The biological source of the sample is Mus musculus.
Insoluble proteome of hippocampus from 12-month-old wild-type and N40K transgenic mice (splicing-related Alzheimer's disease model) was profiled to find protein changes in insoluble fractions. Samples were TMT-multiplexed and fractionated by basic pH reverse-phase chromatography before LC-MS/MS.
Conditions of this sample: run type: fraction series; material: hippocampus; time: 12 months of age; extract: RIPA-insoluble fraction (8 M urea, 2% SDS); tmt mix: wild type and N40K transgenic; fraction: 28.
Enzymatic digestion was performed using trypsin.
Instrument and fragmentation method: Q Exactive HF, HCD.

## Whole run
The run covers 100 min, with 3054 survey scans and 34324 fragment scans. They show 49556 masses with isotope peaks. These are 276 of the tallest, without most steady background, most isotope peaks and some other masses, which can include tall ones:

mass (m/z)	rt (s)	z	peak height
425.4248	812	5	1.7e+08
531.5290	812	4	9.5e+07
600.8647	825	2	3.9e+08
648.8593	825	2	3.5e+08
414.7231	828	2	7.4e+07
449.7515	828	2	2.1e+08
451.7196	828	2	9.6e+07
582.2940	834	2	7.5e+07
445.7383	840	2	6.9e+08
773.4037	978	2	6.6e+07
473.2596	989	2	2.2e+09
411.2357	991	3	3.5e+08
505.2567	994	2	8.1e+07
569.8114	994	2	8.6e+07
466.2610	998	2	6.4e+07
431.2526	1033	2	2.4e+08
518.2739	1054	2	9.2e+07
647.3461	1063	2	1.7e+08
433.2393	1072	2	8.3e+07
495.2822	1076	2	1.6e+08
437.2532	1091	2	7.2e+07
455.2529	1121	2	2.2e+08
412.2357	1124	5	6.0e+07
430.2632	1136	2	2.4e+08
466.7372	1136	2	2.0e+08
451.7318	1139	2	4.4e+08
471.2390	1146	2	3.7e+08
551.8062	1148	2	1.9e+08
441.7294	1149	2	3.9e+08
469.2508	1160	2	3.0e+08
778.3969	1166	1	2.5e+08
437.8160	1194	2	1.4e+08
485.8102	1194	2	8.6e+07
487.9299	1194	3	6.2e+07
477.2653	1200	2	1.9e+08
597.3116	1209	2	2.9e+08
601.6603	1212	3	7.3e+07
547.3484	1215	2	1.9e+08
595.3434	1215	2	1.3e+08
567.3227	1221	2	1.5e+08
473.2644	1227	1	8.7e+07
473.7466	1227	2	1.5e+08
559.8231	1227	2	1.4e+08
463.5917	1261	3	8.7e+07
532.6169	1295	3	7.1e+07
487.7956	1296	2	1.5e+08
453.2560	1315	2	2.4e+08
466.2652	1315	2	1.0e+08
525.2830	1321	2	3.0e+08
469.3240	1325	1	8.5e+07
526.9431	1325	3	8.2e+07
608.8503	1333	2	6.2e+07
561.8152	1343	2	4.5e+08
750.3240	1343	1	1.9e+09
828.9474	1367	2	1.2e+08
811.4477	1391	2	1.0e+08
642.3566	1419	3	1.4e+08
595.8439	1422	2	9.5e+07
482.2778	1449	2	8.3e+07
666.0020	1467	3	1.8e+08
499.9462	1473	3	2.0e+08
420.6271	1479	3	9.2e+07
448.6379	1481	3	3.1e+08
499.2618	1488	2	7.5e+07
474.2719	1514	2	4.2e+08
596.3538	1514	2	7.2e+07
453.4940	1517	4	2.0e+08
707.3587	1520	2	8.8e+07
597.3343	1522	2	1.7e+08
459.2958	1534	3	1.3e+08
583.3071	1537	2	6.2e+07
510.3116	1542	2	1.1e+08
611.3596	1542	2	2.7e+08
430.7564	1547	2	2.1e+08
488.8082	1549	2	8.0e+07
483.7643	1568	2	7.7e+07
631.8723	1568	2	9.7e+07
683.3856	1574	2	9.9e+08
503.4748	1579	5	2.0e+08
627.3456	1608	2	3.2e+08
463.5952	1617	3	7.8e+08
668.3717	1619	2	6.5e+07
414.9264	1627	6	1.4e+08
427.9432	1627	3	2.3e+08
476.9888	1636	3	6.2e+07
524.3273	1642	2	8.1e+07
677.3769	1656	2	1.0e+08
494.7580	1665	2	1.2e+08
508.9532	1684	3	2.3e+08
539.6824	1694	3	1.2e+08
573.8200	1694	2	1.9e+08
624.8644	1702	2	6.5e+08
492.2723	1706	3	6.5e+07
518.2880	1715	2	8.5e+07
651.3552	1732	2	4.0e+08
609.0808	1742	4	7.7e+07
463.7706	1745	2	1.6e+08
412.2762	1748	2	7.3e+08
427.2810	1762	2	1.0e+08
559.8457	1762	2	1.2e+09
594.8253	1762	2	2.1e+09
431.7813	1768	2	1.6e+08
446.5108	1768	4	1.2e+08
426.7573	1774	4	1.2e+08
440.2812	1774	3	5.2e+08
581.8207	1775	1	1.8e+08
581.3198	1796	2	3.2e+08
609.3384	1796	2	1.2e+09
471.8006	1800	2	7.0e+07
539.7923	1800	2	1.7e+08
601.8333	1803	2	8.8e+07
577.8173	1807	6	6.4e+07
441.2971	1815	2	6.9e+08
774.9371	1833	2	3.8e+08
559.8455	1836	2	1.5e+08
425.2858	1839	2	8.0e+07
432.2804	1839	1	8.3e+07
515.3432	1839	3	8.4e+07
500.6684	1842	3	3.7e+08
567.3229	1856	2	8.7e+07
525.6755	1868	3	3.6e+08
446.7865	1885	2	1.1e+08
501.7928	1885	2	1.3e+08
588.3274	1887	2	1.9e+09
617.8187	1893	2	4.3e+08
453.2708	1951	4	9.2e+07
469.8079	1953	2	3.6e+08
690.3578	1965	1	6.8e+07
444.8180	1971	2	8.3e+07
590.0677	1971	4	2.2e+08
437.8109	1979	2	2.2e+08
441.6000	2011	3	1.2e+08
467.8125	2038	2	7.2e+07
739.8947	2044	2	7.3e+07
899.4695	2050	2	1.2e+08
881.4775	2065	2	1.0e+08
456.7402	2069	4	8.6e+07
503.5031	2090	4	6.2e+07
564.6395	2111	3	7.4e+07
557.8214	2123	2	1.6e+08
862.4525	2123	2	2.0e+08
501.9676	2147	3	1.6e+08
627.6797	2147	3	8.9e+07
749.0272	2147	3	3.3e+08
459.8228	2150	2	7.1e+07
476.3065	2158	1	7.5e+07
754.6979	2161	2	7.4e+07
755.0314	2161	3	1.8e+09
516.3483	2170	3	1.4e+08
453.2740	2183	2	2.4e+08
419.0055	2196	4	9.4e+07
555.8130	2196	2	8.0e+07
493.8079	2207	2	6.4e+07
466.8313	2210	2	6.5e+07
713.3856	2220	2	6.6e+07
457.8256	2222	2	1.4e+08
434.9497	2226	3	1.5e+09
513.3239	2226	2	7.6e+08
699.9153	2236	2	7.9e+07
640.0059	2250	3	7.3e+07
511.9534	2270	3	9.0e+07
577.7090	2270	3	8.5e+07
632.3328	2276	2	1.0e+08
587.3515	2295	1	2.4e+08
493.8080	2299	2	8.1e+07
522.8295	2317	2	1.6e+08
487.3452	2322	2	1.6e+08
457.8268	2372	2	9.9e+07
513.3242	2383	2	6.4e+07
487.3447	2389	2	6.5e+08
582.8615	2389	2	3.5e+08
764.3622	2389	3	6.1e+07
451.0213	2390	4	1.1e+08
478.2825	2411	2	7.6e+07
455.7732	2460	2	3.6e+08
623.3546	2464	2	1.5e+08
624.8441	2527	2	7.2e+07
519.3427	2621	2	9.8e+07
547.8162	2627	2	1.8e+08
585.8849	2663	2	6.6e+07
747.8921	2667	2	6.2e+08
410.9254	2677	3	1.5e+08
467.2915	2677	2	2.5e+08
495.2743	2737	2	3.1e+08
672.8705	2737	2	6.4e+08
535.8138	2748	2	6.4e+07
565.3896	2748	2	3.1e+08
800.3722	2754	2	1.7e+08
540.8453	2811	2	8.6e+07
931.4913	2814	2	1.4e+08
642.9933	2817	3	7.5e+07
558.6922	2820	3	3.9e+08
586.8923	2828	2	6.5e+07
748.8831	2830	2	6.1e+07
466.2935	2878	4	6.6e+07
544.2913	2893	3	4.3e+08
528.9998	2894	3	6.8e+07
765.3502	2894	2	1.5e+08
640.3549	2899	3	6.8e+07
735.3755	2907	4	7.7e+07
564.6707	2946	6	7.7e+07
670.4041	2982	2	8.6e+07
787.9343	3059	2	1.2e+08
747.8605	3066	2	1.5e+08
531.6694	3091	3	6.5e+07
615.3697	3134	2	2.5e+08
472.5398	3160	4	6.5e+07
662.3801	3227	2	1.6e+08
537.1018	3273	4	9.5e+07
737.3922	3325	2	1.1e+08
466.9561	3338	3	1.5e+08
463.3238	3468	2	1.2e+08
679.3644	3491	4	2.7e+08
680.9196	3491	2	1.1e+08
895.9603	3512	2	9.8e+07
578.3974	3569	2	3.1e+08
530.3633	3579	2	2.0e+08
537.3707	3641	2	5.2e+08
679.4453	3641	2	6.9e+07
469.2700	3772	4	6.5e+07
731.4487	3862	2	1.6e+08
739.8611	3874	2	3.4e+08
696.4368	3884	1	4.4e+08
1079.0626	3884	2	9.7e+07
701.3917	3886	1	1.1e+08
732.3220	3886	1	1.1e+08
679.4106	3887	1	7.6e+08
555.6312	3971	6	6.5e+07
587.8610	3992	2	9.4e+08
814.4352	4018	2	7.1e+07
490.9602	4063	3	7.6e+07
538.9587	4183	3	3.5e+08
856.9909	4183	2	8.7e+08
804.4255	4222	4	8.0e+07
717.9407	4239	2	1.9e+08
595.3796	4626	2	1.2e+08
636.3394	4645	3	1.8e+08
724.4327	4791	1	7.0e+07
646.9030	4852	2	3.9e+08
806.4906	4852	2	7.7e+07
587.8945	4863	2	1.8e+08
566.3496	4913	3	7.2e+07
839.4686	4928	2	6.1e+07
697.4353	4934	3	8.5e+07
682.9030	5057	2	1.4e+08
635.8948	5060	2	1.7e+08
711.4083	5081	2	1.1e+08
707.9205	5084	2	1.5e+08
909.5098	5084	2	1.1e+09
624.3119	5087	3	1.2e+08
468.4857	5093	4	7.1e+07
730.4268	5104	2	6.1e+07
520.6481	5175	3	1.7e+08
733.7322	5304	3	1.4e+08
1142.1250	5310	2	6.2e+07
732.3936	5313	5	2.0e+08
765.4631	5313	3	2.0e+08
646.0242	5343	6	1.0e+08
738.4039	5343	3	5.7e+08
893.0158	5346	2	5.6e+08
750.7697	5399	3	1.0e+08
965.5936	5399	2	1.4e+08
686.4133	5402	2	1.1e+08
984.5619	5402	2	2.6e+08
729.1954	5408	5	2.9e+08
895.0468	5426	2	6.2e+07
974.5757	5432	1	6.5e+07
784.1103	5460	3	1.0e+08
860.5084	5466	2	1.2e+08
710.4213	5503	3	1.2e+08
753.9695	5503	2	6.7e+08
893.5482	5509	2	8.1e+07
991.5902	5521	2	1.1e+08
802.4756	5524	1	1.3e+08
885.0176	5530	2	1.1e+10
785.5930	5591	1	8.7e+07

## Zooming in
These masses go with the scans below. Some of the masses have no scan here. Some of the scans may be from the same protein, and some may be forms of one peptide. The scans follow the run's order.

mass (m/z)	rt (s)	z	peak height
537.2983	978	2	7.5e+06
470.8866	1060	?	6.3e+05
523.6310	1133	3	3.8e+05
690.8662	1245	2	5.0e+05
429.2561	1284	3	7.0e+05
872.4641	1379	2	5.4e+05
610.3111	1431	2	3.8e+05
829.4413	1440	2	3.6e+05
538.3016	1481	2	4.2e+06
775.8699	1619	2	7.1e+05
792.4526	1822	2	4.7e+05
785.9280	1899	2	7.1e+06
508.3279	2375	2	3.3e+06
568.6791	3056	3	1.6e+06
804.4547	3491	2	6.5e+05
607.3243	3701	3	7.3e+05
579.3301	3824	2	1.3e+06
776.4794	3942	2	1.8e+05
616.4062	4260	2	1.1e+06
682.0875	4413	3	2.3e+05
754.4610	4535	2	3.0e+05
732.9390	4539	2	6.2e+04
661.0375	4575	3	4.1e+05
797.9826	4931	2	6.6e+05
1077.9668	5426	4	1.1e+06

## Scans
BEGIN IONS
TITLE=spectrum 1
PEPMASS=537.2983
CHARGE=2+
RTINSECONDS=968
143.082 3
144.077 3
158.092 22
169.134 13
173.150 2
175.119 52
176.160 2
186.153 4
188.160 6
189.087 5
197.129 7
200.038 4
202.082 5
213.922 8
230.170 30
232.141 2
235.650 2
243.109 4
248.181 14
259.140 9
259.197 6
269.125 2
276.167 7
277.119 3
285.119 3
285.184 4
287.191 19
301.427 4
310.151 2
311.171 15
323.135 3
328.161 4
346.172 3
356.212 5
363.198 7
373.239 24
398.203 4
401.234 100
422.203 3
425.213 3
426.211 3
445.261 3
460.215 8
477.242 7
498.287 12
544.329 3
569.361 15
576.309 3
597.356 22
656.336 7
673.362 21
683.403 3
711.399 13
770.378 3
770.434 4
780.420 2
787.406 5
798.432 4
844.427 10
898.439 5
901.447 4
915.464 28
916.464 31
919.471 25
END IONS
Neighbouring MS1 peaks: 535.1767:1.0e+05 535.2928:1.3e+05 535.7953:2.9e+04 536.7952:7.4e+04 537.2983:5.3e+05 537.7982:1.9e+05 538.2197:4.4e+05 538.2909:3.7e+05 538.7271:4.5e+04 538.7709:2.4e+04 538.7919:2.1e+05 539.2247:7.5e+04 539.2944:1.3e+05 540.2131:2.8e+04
ID: [TMT6plex]-GNPVNSTR
How sure: firm
Source protein: G protein-regulated inducer of neurite outgrowth 1 (Gprin1, Q3UNH4)
Annotation:
mz,ion
158.092,y1-NH3
169.134,internal-PV-CO
175.119,y1
189.087,internal-ST
197.129,internal-PV
202.082,internal-NS
230.170,cleaved tag
259.140,y2-NH3
259.197,a1
276.167,y2
287.191,b1
311.171,internal-NPV
346.172,y3-NH3
363.198,y3
373.239,a2
398.203,internal-PVNS
401.234,b2
425.213,internal-NPVN
460.215,y4-NH3
477.242,y4
498.287,b3
569.361,a4
576.309,y5
597.356,b4
656.336,y6-NH3
673.362,y6
683.403,a5
711.399,b5
770.378,y7-NH3
770.434,a6
780.420,b6-H2O
787.406,y7
798.432,b6

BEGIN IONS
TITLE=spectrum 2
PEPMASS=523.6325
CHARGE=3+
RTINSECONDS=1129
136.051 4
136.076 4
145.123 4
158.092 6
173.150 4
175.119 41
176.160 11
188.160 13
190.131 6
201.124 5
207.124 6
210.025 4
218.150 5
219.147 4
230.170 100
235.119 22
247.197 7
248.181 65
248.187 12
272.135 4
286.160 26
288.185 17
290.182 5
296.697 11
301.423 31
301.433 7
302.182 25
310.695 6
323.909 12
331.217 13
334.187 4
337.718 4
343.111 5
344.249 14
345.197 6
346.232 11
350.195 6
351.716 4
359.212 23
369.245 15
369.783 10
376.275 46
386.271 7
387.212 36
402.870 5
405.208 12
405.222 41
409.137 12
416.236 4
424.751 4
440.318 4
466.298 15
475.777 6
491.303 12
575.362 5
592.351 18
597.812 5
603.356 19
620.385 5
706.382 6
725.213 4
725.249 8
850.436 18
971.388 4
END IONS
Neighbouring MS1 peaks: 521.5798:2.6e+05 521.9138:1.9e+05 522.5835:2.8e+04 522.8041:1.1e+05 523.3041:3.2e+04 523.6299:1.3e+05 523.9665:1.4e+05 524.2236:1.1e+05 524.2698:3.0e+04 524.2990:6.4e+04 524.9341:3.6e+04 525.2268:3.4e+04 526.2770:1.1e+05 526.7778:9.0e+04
ID: [TMT6plex]-RPHVEETDK[TMT6plex]
How sure: firm
Source protein: Zinc finger CCHC domain-containing protein 7 (Zcchc7, B1AX39)
Annotation:
mz,ion
230.170,cleaved tag
302.182,b3-NH3²⁺
310.695,b3²⁺
334.187,internal-PHV
351.716,b4-NH3²⁺
376.275,y1
386.271,b1
416.236,b5-NH3²⁺
424.751,b5²⁺
466.298,b2-NH3
491.303,y2
592.351,y3
603.356,b3-NH3
620.385,b3
850.436,y5

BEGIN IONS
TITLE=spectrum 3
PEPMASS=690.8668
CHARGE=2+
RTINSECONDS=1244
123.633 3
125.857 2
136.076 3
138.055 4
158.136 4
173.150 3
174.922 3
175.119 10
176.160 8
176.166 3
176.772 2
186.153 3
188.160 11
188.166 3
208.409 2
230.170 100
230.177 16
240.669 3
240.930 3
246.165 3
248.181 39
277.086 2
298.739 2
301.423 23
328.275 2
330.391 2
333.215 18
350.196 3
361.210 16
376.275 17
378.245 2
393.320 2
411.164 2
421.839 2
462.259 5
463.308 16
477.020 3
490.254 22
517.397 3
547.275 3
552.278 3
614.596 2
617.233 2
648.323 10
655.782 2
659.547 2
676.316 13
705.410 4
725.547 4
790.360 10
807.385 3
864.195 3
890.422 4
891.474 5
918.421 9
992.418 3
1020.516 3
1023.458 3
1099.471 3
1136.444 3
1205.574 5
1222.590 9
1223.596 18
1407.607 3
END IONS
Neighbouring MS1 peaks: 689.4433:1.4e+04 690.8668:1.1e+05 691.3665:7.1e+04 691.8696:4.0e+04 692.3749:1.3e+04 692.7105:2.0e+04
ID: [TMT6plex]-MEGENQSK[TMT6plex]
How sure: firm
Source protein: Histone-lysine N-methyltransferase 2A (Kmt2a, P55200)
Annotation:
mz,ion
230.170,cleaved tag
333.215,a1
361.210,b1
376.275,y1
462.259,a2
463.308,y2
490.254,b2
547.275,b3
648.323,a4
676.316,b4
705.410,y4
790.360,b5
890.422,a6
891.474,y6
918.421,b6
1020.516,y7

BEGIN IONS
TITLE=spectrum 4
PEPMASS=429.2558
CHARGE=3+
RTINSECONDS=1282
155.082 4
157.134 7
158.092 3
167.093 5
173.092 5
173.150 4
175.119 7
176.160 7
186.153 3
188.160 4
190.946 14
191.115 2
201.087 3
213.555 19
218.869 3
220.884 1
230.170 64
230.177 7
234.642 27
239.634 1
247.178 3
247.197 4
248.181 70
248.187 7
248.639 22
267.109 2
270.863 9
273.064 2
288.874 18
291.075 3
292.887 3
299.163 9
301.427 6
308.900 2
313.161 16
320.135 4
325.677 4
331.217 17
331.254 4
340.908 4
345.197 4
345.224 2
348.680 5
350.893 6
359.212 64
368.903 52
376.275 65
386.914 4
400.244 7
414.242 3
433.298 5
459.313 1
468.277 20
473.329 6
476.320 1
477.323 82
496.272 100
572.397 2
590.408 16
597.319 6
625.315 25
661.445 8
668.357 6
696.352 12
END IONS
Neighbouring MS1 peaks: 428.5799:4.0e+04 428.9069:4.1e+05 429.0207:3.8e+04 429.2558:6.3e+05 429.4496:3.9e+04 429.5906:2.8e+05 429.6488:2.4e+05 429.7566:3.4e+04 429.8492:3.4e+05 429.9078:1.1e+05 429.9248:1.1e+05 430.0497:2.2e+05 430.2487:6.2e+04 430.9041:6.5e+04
ID: [TMT6plex]-EHEAITK[TMT6plex]
How sure: firm
Source protein: Histone acetyltransferase KAT8 (Kat8, Q9D1P2)
Annotation:
mz,ion
173.092,internal-EA-CO
201.087,internal-EA
230.170,cleaved tag
239.634,b2-H2O²⁺
248.639,b2²⁺
267.109,internal-HE
313.161,b3²⁺
331.217,a1
348.680,b4²⁺
359.212,b1
376.275,y1
459.313,y2-H2O
468.277,a2
477.323,y2
496.272,b2
572.397,y3-H2O
590.408,y3
597.319,a3
625.315,b3
661.445,y4
668.357,a4
696.352,b4

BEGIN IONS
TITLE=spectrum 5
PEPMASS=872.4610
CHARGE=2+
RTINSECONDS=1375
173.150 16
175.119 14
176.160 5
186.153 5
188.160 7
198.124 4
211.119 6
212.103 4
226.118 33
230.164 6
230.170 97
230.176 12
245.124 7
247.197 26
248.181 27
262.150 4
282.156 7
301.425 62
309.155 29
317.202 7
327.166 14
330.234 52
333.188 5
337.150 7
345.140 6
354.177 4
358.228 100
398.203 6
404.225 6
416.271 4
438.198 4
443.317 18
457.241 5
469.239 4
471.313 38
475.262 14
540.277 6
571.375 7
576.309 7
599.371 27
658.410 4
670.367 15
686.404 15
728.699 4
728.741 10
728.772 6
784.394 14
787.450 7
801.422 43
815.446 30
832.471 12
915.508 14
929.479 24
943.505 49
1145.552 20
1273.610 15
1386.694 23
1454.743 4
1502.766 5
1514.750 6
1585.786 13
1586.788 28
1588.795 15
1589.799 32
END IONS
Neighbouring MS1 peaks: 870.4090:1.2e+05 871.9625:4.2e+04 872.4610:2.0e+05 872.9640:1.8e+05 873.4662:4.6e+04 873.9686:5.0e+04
ID: [TMT6plex]-QLQSEQPQTAAARS
How sure: firm
Source protein: V-type proton ATPase subunit H (Atp6v1h, Q8BVE3)
Annotation:
mz,ion
198.124,internal-QP-CO
226.118,internal-QP
230.170,cleaved tag
245.124,y2-NH3
262.150,y2
309.155,internal-PQT-H2O
327.166,internal-PQT
330.234,a1
333.188,y3
345.140,internal-QSE
354.177,internal-QPQ
358.228,b1
398.203,internal-PQTA
404.225,y4
443.317,a2
469.239,internal-PQTAA
471.313,b2
475.262,y5
540.277,internal-PQTAAA
571.375,a3
576.309,y6
599.371,b3
658.410,a4
686.404,b4
784.394,y8-NH3
787.450,a5
801.422,y8
815.446,b5
915.508,a6
929.479,y9
943.505,b6
1145.552,y11
1273.610,y12
1386.694,y13

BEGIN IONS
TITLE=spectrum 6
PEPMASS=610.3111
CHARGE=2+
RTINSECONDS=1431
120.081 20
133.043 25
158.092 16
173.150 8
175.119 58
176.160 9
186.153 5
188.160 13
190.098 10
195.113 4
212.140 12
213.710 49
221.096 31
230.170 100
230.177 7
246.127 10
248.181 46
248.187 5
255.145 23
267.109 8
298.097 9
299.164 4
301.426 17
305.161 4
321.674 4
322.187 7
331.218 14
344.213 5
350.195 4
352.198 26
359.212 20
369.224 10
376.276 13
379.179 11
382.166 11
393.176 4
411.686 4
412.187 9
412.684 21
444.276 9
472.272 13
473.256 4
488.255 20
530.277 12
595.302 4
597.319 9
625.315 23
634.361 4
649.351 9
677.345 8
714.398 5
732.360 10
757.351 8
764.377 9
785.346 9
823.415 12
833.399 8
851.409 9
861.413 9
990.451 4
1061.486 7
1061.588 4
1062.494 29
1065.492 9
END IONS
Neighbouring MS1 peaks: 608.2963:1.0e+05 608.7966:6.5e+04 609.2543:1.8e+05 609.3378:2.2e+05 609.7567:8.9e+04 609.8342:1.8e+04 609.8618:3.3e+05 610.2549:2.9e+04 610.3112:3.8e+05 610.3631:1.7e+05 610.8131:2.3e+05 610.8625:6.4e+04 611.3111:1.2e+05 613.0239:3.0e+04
ID: [TMT6plex]-EEHC[Carbamidomethyl]IFR
How sure: tentative
Competing matches: [TMT6plex]-EEHC[Carbamidomethyl]LFR (tentative)
Leucine and isoleucine cannot be told apart here.
Source protein: Kinesin-like protein KIF1A (Kif1a, P33173) (or a close relative)
Annotation (top candidate):
mz,ion
120.081,imm F
133.043,imm C(cam)
158.092,y1-NH3
175.119,y1
230.170,cleaved tag
305.161,y2-NH3
322.187,y2
331.218,a1
359.212,b1
393.176,b4²⁺
488.255,b2
595.302,y4
597.319,a3
625.315,b3
732.360,y5
757.351,a4
785.346,b4
Further peaks fit a co-eluting peptide: [TMT6plex]-ENGFSSPPR/2 at m/z 610.32, with y3 369.224, b2 473.256, b3 530.277, b4 677.345, b5 764.377, b6 851.409

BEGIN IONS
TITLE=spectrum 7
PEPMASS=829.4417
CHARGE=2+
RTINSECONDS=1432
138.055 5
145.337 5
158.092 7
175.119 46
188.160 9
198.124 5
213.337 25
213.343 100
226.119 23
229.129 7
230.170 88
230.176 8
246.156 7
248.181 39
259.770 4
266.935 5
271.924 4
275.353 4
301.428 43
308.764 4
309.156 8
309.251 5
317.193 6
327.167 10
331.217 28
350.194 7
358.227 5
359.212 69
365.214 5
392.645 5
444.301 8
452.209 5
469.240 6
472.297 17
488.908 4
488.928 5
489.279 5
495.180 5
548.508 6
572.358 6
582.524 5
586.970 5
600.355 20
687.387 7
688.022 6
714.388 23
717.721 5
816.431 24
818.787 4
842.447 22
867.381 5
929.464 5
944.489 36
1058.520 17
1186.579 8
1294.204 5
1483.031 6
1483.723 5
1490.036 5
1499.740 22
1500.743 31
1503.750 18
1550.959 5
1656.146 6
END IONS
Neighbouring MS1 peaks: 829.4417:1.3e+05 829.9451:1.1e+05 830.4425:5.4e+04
ID: [TMT6plex]-Q[Deamidated]LQSEQPQTAAAR
How sure: firm
Source protein: V-type proton ATPase subunit H (Atp6v1h, Q8BVE3)
Annotation:
mz,ion
158.092,y1-NH3
175.119,y1
229.129,y2-NH3
230.170,cleaved tag
246.156,y2
309.156,internal-PQT-H2O
317.193,y3
327.167,internal-PQT
331.217,a1
359.212,b1
444.301,a2
469.240,internal-PQTAA
472.297,b2
489.279,y5
572.358,a3
600.355,b3
687.387,b4
714.388,y7
816.431,b5
842.447,y8
944.489,b6
1058.520,y10
1186.579,y11

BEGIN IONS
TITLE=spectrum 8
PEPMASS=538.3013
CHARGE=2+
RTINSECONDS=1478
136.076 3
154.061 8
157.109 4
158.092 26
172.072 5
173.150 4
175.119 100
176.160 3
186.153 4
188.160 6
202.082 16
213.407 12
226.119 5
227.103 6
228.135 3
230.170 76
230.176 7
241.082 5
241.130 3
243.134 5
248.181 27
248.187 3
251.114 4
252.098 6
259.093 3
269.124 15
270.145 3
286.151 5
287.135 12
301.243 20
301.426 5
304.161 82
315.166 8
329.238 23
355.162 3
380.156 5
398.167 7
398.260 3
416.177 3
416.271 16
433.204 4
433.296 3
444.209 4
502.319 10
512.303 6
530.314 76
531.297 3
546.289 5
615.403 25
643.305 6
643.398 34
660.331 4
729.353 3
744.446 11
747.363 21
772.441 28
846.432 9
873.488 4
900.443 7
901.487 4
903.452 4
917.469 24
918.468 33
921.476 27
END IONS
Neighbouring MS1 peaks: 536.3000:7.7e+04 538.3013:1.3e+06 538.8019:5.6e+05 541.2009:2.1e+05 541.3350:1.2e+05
ID: [TMT6plex]-VSNLEER
How sure: firm
Source protein: Noelin (Olfm1, O88998)
Annotation:
mz,ion
157.109,y1-H2O
158.092,y1-NH3
175.119,y1
202.082,internal-SN
228.135,internal-NL
230.170,cleaved tag
241.082,internal-EE-H2O
243.134,internal-LE
259.093,internal-EE
286.151,y2-H2O
287.135,y2-NH3
301.243,a1
304.161,y2
315.166,internal-SNL
329.238,b1
398.260,b2-H2O
416.177,y3-NH3
416.271,b2
433.204,y3
444.209,internal-SNLE
502.319,a3
512.303,b3-H2O
530.314,b3
546.289,y4
615.403,a4
643.305,y5-NH3
643.398,b4
660.331,y5
729.353,y6-H2O
744.446,a5
747.363,y6
772.441,b5
873.488,a6
901.487,b6

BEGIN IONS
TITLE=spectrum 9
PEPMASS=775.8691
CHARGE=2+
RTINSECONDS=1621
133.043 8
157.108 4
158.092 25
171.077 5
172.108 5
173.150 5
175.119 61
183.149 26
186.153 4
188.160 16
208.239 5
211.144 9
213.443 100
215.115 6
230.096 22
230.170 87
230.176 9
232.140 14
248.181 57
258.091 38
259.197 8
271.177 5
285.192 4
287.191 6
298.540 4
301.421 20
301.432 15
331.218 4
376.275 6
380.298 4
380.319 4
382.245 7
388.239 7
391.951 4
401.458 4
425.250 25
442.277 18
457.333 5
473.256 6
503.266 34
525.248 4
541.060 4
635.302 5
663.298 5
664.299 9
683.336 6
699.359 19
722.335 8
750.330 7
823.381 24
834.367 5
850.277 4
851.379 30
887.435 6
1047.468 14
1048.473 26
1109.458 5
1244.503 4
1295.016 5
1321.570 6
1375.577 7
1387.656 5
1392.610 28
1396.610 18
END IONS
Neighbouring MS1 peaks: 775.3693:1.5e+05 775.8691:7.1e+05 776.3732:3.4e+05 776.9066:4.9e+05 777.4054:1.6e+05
ID: [TMT6plex]-GTDC[Carbamidomethyl]STPC[Carbamidomethyl]PLGR picked at isotope +1
How sure: firm
Source protein: Multiple epidermal growth factor-like domains protein 10 (Megf10, Q6DIB5)
Annotation:
mz,ion
133.043,imm C(cam)
157.108,y1-H2O
158.092,y1-NH3
175.119,y1
215.115,y2-NH3
230.170,cleaved tag
232.140,y2
259.197,a1
287.191,b1
388.239,b2
425.250,y4-NH3
442.277,y4
503.266,b3
525.248,internal-PC[Carbamidomethyl]PLG
635.302,a4
663.298,b4
664.299,b4+i
699.359,y6
722.335,a5
750.330,b5
823.381,a6
851.379,b6
887.435,y8
1047.468,y9
1048.473,y9+i

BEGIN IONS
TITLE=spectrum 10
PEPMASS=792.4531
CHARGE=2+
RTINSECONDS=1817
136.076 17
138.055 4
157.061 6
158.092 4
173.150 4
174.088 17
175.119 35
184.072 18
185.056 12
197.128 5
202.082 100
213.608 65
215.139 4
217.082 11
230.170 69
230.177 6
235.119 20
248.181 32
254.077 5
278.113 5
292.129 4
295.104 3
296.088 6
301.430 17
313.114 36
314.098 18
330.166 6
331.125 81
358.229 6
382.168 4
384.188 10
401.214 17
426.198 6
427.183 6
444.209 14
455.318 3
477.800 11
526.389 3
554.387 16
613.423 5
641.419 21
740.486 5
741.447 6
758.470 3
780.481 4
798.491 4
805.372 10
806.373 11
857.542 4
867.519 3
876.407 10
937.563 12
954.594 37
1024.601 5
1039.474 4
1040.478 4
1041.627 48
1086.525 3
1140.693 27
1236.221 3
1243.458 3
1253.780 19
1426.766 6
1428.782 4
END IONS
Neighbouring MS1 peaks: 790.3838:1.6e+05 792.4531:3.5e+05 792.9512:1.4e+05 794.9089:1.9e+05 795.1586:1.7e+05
ID: NSELVSPVK[TMT6plex]PER
How sure: firm
Source protein: G protein-regulated inducer of neurite outgrowth 1 (Gprin1, Q3UNH4)
Annotation:
mz,ion
158.092,y1-NH3
174.088,a2
175.119,y1
184.072,b2-H2O
185.056,b2-NH3
197.128,internal-PV
202.082,b2
217.082,internal-SE
230.170,cleaved tag
313.114,b3-H2O
314.098,b3-NH3
330.166,internal-SEL
331.125,b3
384.188,y3-NH3
401.214,y3
426.198,b4-H2O
427.183,b4-NH3
444.209,b4
455.318,internal-K[TMT6plex]P
477.800,y6²⁺
554.387,internal-PVK[TMT6plex]
641.419,internal-SPVK[TMT6plex]
741.447,y4-NH3
758.470,y4
780.481,internal-PVK[TMT6plex]PE
857.542,y5
937.563,y6-NH3
954.594,y6
1024.601,y7-NH3
1041.627,y7
1140.693,y8
1253.780,y9

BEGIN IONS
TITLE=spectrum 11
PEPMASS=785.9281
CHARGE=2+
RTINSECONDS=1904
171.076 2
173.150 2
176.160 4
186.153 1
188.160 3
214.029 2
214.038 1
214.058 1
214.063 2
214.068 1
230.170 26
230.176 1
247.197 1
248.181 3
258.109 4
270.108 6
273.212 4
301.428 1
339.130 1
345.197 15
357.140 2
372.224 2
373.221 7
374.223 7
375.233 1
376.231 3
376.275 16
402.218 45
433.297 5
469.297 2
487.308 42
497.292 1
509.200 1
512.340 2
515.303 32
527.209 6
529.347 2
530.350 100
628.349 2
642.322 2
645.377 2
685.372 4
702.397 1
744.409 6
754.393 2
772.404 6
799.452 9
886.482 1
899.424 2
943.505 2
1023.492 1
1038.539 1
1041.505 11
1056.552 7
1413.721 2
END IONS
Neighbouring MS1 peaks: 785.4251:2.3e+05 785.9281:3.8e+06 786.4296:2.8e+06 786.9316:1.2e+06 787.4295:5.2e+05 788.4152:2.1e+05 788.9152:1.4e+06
ID: [TMT6plex]-DGIP[Oxidation]GSPGDPGK[TMT6plex]
How sure: good
Source protein: Collagen alpha-3(VI) chain (Col6a3, E9PWQ3)
Annotation:
mz,ion
171.076,internal-P[Oxidation]G
230.170,cleaved tag
258.109,internal-P[Oxidation]GS
270.108,internal-PGD
345.197,b1
357.140,internal-SPGD
374.223,a2
376.275,y1
402.218,b2
433.297,y2
487.308,a3
497.292,b3-H2O
512.340,y3-H2O
515.303,b3
527.209,internal-P[Oxidation]GSPGD
530.350,y3
628.349,b4
645.377,y4
685.372,b5
702.397,y5
744.409,a6
754.393,b6-H2O
772.404,b6
799.452,y6
886.482,y7
943.505,y8
1023.492,b9-H2O
1038.539,y9-H2O
1041.505,b9
1056.552,y9

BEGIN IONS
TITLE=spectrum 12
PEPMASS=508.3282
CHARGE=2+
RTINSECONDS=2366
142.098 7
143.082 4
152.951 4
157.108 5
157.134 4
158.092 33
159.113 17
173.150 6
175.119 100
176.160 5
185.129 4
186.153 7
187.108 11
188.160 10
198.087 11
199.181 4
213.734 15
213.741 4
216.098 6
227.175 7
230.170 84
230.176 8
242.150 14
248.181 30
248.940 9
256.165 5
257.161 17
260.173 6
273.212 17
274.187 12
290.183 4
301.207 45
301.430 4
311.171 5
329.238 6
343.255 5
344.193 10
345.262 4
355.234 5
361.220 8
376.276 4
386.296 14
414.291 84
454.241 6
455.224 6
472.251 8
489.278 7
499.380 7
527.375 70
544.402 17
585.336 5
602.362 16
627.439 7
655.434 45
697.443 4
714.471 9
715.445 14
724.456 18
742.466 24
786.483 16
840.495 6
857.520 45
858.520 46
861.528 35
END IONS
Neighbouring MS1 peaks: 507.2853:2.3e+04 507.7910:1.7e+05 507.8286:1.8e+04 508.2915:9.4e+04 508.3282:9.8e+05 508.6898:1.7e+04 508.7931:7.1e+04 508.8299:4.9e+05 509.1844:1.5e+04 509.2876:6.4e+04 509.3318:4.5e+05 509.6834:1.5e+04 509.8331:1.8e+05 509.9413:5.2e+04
ID: [TMT6plex]-ALLQSVR
How sure: firm
Source protein: G protein-regulated inducer of neurite outgrowth 1 (Gprin1, Q3UNH4)
Annotation:
mz,ion
157.108,y1-H2O
158.092,y1-NH3
159.113,internal-SV-CO
175.119,y1
187.108,internal-SV
198.087,internal-QS-H2O
199.181,internal-LL-CO
216.098,internal-QS
227.175,internal-LL
230.170,cleaved tag
242.150,internal-LQ
257.161,y2-NH3
273.212,a1
274.187,y2
301.207,b1
344.193,y3-NH3
355.234,internal-LLQ
361.220,y3
386.296,a2
414.291,b2
472.251,y4-NH3
489.278,y4
499.380,a3
527.375,b3
585.336,y5-NH3
602.362,y5
627.439,a4
655.434,b4
714.471,a5
715.445,y6
724.456,b5-H2O
742.466,b5

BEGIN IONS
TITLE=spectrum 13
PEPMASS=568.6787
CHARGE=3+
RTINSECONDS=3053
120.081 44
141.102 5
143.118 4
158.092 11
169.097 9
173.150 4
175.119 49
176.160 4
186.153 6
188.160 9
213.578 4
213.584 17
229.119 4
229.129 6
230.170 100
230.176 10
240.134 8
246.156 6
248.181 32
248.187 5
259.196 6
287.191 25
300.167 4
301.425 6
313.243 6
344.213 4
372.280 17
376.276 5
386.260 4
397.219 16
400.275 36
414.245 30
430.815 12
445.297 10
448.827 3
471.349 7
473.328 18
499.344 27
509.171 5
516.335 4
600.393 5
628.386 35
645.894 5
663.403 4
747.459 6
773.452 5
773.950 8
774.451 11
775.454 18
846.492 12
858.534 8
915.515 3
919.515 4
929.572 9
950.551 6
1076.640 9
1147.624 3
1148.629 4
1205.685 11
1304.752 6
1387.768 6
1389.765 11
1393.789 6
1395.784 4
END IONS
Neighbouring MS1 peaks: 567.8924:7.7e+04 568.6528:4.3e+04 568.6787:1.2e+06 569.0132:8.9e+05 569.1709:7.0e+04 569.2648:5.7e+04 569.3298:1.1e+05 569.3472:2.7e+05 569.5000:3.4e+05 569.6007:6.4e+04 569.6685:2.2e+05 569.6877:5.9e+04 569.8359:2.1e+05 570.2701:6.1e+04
ID: [TMT6plex]-GIVEFASK[TMT6plex]PAAR
How sure: firm
Source protein: Splicing factor, proline- and glutamine-rich (Sfpq, Q8VIJ6)
Annotation:
mz,ion
120.081,imm F
141.102,internal-PA-CO
158.092,y1-NH3
169.097,internal-PA
175.119,y1
229.119,internal-VE
229.129,y2-NH3
230.170,cleaved tag
240.134,internal-PAA
246.156,y2
259.196,a1
287.191,b1
300.167,y3-NH3
372.280,a2
397.219,y4-NH3
400.275,b2
414.245,y4
445.297,internal-SK[TMT6plex]
471.349,a3
499.344,b3
516.335,internal-ASK[TMT6plex]
600.393,a4
628.386,b4
645.894,b8²⁺
663.403,internal-FASK[TMT6plex]
747.459,a5
775.454,b5
846.492,b6
858.534,y6
915.515,b7-H2O
929.572,y7
1076.640,y8
1205.685,y9
1304.752,y10

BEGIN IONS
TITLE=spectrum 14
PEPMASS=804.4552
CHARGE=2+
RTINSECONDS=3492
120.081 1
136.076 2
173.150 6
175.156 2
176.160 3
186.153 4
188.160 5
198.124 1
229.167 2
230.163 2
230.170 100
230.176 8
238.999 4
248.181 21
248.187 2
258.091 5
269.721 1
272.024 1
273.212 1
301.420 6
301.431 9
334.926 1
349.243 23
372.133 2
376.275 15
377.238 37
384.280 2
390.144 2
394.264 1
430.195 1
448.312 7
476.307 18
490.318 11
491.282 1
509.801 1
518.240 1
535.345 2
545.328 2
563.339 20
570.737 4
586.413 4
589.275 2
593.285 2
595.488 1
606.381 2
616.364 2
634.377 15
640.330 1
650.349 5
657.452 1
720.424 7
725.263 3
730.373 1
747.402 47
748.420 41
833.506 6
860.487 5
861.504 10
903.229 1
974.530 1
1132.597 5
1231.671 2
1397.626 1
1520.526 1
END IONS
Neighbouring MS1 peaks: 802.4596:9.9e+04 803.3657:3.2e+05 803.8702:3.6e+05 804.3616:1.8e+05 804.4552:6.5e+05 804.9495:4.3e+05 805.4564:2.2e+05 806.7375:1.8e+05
ID: [TMT6plex]-FVSANLPC[Carbamidomethyl]NK[TMT6plex]
How sure: firm
Source protein: Receptor-type tyrosine-protein phosphatase F (Ptprf, F6Y3V0)
Annotation:
mz,ion
120.081,imm F
230.170,cleaved tag
258.091,internal-PC[Carbamidomethyl]
349.243,a1
372.133,internal-PC[Carbamidomethyl]N
376.275,y1
377.238,b1
448.312,a2
476.307,b2
490.318,y2
535.345,a3
545.328,b3-H2O
563.339,b3
606.381,a4
616.364,b4-H2O
634.377,b4
650.349,y3
720.424,a5
730.373,y4-NH3
747.402,y4
748.420,b5
833.506,a6
860.487,y5
861.504,b6
974.530,y6
1132.597,y8
1231.671,y9

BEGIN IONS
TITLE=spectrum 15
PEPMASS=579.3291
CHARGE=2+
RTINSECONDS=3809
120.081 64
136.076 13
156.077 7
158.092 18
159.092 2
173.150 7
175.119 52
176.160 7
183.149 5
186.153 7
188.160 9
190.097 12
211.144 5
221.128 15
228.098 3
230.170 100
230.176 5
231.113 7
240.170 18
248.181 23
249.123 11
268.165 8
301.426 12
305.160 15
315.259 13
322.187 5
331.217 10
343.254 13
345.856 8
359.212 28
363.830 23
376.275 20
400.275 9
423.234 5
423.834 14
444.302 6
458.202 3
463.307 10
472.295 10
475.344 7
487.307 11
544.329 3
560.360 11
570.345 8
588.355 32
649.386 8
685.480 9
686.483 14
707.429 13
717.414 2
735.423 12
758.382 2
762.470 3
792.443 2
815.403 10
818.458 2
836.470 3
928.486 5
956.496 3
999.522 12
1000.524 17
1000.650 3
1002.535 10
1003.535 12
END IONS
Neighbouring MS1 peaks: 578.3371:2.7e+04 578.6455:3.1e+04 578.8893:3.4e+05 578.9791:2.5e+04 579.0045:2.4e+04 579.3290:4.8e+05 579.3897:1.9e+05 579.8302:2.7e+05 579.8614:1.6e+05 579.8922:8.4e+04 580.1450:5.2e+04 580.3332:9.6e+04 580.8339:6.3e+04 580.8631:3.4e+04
ID: [TMT6plex]-LGSTFTFR
How sure: firm
Source protein: Kinesin-like protein KIF1A (Kif1a, P33173)
Annotation:
mz,ion
120.081,imm F
158.092,y1-NH3
175.119,y1
230.170,cleaved tag
305.160,y2-NH3
315.259,a1
322.187,y2
343.254,b1
400.275,b2
423.234,y3
487.307,b3
560.360,a4
570.345,b4-H2O
588.355,b4
707.429,a5
717.414,b5-H2O
735.423,b5
758.382,y6
815.403,y7
818.458,b6-H2O
836.470,b6

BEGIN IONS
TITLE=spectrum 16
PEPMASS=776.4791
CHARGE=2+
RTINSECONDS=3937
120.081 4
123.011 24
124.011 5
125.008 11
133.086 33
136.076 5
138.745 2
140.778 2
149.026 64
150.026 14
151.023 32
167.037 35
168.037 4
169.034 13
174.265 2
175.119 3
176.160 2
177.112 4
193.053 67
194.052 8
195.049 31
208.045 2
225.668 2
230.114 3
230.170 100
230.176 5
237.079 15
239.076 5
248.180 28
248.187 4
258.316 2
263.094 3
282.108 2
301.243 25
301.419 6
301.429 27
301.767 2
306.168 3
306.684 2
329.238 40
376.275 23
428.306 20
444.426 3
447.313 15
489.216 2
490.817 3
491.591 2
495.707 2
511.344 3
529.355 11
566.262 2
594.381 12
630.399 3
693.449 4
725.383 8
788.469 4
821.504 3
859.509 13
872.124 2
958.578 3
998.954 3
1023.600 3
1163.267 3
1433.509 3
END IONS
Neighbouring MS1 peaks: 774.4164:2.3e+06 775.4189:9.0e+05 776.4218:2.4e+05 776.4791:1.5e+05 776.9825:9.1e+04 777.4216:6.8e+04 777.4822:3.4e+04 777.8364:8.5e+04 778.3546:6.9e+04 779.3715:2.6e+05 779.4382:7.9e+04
ID: [TMT6plex]-VVTTTGAVFAK[TMT6plex]
How sure: firm
Source protein: Receptor-type tyrosine-protein phosphatase F (Ptprf, F6Y3V0)
Annotation:
mz,ion
120.081,imm F
230.114,internal-TGA
230.170,cleaved tag
301.243,a1
329.238,b1
376.275,y1
428.306,b2
447.313,y2
511.344,b3-H2O
529.355,b3
594.381,y3
630.399,b4
693.449,y4
788.469,b6
821.504,y6
859.509,b7
958.578,b8
1023.600,y8

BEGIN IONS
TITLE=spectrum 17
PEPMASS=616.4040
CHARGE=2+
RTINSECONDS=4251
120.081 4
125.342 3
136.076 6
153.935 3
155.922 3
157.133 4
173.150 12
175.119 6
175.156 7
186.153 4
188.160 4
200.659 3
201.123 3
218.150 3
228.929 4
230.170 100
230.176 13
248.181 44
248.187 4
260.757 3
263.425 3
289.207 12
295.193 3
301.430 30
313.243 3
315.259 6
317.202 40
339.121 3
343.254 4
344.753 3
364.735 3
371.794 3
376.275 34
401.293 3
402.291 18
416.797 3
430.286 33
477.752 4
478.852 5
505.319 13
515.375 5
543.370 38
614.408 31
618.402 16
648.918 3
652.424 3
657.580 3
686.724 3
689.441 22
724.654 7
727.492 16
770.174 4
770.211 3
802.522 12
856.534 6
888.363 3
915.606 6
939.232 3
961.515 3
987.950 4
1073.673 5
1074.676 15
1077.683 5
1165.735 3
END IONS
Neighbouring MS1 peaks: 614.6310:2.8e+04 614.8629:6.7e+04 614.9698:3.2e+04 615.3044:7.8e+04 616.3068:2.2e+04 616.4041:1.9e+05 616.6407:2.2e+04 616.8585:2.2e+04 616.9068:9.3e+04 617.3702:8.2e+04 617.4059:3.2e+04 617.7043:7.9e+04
ID: [TMT6plex]-SILALEK[TMT6plex]
How sure: fair
Competing matches: [TMT6plex]-SLLALEK[TMT6plex] (speculative)
Leucine and isoleucine cannot be told apart here.
Source protein: Disheveled-associated activator of morphogenesis 1 (Daam1, Q8BPM0) (or a close relative)
Annotation (top candidate):
mz,ion
230.170,cleaved tag
289.207,a1
317.202,b1
376.275,y1
402.291,a2
430.286,b2
505.319,y2
515.375,a3
543.370,b3
614.408,b4
618.402,y3
689.441,y4
727.492,b5
802.522,y5
856.534,b6
915.606,y6

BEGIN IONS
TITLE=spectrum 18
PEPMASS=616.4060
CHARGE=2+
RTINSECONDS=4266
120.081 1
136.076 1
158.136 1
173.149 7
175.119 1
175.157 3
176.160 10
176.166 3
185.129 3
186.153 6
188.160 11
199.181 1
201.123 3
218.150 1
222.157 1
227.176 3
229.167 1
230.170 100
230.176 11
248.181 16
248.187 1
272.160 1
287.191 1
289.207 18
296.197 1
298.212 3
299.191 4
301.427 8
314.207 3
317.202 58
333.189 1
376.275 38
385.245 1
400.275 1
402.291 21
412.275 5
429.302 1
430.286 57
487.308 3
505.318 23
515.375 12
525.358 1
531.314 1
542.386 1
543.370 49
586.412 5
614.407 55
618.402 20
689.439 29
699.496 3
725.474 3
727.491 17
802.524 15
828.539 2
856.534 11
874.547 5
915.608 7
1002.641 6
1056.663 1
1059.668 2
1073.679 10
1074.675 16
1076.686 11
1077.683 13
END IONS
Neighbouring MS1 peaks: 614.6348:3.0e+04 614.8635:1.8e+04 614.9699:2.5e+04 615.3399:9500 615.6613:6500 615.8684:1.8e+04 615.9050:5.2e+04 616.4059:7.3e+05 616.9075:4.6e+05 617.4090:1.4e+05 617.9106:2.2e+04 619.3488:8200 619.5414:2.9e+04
ID: [TMT6plex]-SILALEK[TMT6plex]
How sure: fair
Competing matches: [TMT6plex]-SLLALEK[TMT6plex] (speculative)
Leucine and isoleucine cannot be told apart here.
Source protein: Disheveled-associated activator of morphogenesis 1 (Daam1, Q8BPM0) (or a close relative)
Annotation (top candidate):
mz,ion
185.129,internal-LA
199.181,internal-IL-CO
227.176,internal-IL
230.170,cleaved tag
289.207,a1
298.212,internal-ILA
317.202,b1
376.275,y1
402.291,a2
412.275,b2-H2O
430.286,b2
487.308,y2-H2O
505.318,y2
515.375,a3
525.358,b3-H2O
543.370,b3
586.412,a4
614.407,b4
618.402,y3
689.439,y4
699.496,a5
727.491,b5
802.524,y5
828.539,a6
856.534,b6
915.608,y6

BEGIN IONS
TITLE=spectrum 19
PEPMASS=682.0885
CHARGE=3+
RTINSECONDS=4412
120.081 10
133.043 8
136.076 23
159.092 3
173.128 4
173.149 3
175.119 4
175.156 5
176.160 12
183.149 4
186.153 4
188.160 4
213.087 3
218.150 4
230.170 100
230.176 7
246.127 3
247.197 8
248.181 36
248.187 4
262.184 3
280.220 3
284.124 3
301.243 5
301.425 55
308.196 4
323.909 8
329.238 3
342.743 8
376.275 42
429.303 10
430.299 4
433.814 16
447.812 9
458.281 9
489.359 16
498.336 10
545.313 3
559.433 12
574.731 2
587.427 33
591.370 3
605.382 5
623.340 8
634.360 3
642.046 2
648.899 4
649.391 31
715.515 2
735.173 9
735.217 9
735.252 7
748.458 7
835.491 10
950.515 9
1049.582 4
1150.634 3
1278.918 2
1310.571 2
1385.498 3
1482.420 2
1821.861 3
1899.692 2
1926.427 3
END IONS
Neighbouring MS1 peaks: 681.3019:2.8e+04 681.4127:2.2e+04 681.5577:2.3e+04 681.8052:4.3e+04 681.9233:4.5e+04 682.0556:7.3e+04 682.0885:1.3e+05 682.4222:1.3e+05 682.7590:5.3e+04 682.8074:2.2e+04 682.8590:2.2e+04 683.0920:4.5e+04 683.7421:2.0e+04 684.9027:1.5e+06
ID: [TMT6plex]-K[TMT6plex]PPITVDSVC[Carbamidomethyl]LK[TMT6plex]
How sure: firm
Source protein: Histone acetyltransferase KAT8 (Kat8, Q9D1P2)
Annotation:
mz,ion
133.043,imm C(cam)
230.170,cleaved tag
308.196,internal-PPI
342.743,b2²⁺
376.275,y1
447.812,b4²⁺
489.359,y2
498.336,b5²⁺
559.433,a1
587.427,b1
605.382,b7²⁺
623.340,internal-PPITVD
648.899,b8²⁺
649.391,y3
748.458,y4
835.491,y5
950.515,y6
1049.582,y7
1150.634,y8

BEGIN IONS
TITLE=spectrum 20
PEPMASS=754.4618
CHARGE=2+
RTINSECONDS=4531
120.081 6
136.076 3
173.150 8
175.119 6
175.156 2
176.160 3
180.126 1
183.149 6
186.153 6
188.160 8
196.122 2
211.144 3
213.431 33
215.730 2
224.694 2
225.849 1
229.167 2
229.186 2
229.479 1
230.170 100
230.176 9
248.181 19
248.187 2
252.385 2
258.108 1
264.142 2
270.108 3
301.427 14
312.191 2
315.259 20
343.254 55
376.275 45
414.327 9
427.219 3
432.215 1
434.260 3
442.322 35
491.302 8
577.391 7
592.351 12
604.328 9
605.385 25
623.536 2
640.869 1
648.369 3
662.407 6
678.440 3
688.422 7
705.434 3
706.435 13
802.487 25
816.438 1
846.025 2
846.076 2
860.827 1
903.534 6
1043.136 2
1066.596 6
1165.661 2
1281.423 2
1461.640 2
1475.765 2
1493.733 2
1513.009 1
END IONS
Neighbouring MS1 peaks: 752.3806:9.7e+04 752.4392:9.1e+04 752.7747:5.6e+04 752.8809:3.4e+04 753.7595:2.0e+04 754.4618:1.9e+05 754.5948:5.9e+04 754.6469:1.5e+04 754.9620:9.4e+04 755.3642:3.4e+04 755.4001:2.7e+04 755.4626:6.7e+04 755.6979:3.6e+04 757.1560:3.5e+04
ID: [TMT6plex]-LVYTPLTDK[TMT6plex]
How sure: firm
Source protein: Cytoplasmic dynein 2 heavy chain 1 (Dync2h1, Q45VK7)
Annotation:
mz,ion
136.076,imm Y
183.149,internal-PL-CO
211.144,internal-PL
230.170,cleaved tag
312.191,internal-TPL
315.259,a1
343.254,b1
376.275,y1
414.327,a2
427.219,internal-PLTD
442.322,b2
491.302,y2
577.391,a3
592.351,y3
605.385,b3
678.440,a4
688.422,b4-H2O
705.434,y4
706.435,b4
802.487,y5
903.534,y6
1066.596,y7
1165.661,y8

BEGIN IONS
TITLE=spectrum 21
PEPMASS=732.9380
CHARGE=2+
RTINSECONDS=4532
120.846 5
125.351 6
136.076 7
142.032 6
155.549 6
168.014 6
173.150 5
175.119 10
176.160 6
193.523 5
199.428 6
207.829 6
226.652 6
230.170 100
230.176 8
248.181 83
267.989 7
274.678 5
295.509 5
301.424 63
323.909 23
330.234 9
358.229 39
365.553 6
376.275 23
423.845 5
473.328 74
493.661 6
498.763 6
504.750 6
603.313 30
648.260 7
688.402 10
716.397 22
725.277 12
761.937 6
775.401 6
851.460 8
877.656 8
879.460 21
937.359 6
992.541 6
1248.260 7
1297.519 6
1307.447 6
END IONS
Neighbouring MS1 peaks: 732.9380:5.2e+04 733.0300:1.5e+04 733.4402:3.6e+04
ID: [TMT6plex]-QMNLYIPK[TMT6plex]
How sure: firm
Source protein: Corticosteroid-binding globulin (Serpina6, Q06770)
Annotation:
mz,ion
136.076,imm Y
230.170,cleaved tag
330.234,a1
358.229,b1
376.275,y1
473.328,y2
603.313,b3
688.402,a4
716.397,b4
851.460,a5
879.460,b5
992.541,b6

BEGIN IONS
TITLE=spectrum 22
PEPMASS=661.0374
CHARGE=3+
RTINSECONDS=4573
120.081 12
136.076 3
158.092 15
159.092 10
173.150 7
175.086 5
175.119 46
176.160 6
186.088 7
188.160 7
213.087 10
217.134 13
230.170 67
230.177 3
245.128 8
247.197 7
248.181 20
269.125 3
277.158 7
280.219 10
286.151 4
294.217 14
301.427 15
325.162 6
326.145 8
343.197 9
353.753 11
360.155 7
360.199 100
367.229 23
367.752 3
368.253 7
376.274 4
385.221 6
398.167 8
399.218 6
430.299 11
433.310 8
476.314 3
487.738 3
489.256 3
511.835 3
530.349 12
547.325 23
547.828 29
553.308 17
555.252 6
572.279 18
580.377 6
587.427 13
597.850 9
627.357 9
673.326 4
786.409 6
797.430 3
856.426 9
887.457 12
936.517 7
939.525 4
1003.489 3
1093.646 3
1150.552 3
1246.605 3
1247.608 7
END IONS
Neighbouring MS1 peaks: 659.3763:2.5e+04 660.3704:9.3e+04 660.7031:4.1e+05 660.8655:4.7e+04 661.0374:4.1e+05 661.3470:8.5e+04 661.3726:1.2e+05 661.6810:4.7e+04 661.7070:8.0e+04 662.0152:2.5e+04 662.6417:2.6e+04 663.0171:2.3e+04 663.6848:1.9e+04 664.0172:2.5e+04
ID: no reliable match
Part of the spectrum fits: [TMT6plex]-K[TMT6plex]FPFDTLTPDGQR/3 at m/z 660.70, with y1 175.119, y3 360.199, y5 572.279, y6 673.326, y7 786.409, y8 887.457, b5 1093.646, y11 1246.605

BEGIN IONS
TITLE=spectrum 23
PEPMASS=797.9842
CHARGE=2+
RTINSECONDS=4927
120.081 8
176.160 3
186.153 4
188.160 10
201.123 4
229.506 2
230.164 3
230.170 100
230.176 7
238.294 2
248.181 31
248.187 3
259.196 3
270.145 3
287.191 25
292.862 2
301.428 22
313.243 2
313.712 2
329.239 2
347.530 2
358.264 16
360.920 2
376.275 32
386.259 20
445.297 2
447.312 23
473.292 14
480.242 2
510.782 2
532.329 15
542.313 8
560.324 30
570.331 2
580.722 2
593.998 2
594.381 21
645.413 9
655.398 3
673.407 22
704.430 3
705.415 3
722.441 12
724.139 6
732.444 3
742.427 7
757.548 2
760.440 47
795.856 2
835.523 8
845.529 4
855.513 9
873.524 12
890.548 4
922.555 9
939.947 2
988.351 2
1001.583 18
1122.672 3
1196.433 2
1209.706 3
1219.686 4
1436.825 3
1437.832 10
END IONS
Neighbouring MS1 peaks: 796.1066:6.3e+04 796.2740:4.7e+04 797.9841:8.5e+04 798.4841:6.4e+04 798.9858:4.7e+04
ID: [TMT6plex]-GVSSLSIQFAK[TMT6plex]
How sure: firm
Source protein: F-actin-uncapping protein LRRC16A (Carmil1, Q6EDY6)
Annotation:
mz,ion
120.081,imm F
201.123,internal-SL
230.170,cleaved tag
259.196,a1
287.191,b1
358.264,a2
376.275,y1
386.259,b2
445.297,a3
447.312,y2
473.292,b3
532.329,a4
542.313,b4-H2O
560.324,b4
594.381,y3
645.413,a5
655.398,b5-H2O
673.407,b5
704.430,y4-H2O
705.415,y4-NH3
722.441,y4
732.444,a6
742.427,b6-H2O
760.440,b6
835.523,y5
845.529,a7
855.513,b7-H2O
873.524,b7
922.555,y6
1001.583,b8
1122.672,y8
1209.706,y9
1219.686,b10

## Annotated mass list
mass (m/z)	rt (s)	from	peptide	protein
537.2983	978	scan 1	[TMT6plex]-GNPVNSTR	Gprin1
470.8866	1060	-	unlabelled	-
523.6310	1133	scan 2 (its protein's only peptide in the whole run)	[TMT6plex]-RPHVEETDK[TMT6plex]	Zcchc7 (rests on one peptide)
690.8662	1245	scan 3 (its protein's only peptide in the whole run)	[TMT6plex]-MEGENQSK[TMT6plex]	Kmt2a (rests on one peptide)
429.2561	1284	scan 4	[TMT6plex]-EHEAITK[TMT6plex]	Kat8
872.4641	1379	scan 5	[TMT6plex]-QLQSEQPQTAAARS	Atp6v1h
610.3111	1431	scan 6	[TMT6plex]-EEHC[Carbamidomethyl]IFR (I or L uncertain)	Kif1a (or a close relative)
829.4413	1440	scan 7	[TMT6plex]-Q[Deamidated]LQSEQPQTAAAR	Atp6v1h
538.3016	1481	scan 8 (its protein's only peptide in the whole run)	[TMT6plex]-VSNLEER	Olfm1 (rests on one peptide)
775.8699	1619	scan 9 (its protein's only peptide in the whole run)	[TMT6plex]-GTDC[Carbamidomethyl]STPC[Carbamidomethyl]PLGR picked at isotope +1	Megf10 (rests on one peptide)
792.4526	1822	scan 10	NSELVSPVK[TMT6plex]PER	Gprin1
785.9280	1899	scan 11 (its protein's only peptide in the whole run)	[TMT6plex]-DGIP[Oxidation]GSPGDPGK[TMT6plex]	Col6a3 (rests on one peptide)
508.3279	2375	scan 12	[TMT6plex]-ALLQSVR	Gprin1
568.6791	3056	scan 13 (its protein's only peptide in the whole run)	[TMT6plex]-GIVEFASK[TMT6plex]PAAR	Sfpq (rests on one peptide)
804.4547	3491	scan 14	[TMT6plex]-FVSANLPC[Carbamidomethyl]NK[TMT6plex]	Ptprf
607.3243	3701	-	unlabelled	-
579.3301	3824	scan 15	[TMT6plex]-LGSTFTFR	Kif1a
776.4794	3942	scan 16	[TMT6plex]-VVTTTGAVFAK[TMT6plex]	Ptprf
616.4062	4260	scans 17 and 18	[TMT6plex]-SILALEK[TMT6plex] (I or L uncertain)	Daam1 (or a close relative)
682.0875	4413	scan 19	[TMT6plex]-K[TMT6plex]PPITVDSVC[Carbamidomethyl]LK[TMT6plex]	Kat8
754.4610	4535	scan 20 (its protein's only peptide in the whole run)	[TMT6plex]-LVYTPLTDK[TMT6plex]	Dync2h1 (rests on one peptide)
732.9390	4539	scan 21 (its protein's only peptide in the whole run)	[TMT6plex]-QMNLYIPK[TMT6plex]	Serpina6 (rests on one peptide)
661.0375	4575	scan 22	unlabelled	-
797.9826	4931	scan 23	[TMT6plex]-GVSSLSIQFAK[TMT6plex]	Carmil1
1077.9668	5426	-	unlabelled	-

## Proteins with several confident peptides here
- Scans 1, 10 and 12: 3 peptides of G protein-regulated inducer of neurite outgrowth 1 (Gprin1, Q3UNH4). These scans cover residues 364-375, 543-550 and 913-919 of its 932 residues.
- Scans 4 and 19: 2 peptides of Histone acetyltransferase KAT8 (Kat8, Q9D1P2). These scans cover residues 169-175 and 433-444 of its 458 residues.
- Scans 5 and 7: 2 peptides of V-type proton ATPase subunit H (Atp6v1h, Q8BVE3). These scans cover residues 470-483 of its 483 residues.
- Scans 6 and 15: 2 peptides of Kinesin-like protein KIF1A (Kif1a, P33173). These scans cover residues 538-544 and 995-1002 of its 1695 residues. 1 of the peptides could also come from a close relative.
- Scans 14 and 16: 2 peptides of Receptor-type tyrosine-protein phosphatase F (Ptprf, F6Y3V0). These scans cover residues 379-389 and 1040-1049 of its 1291 residues.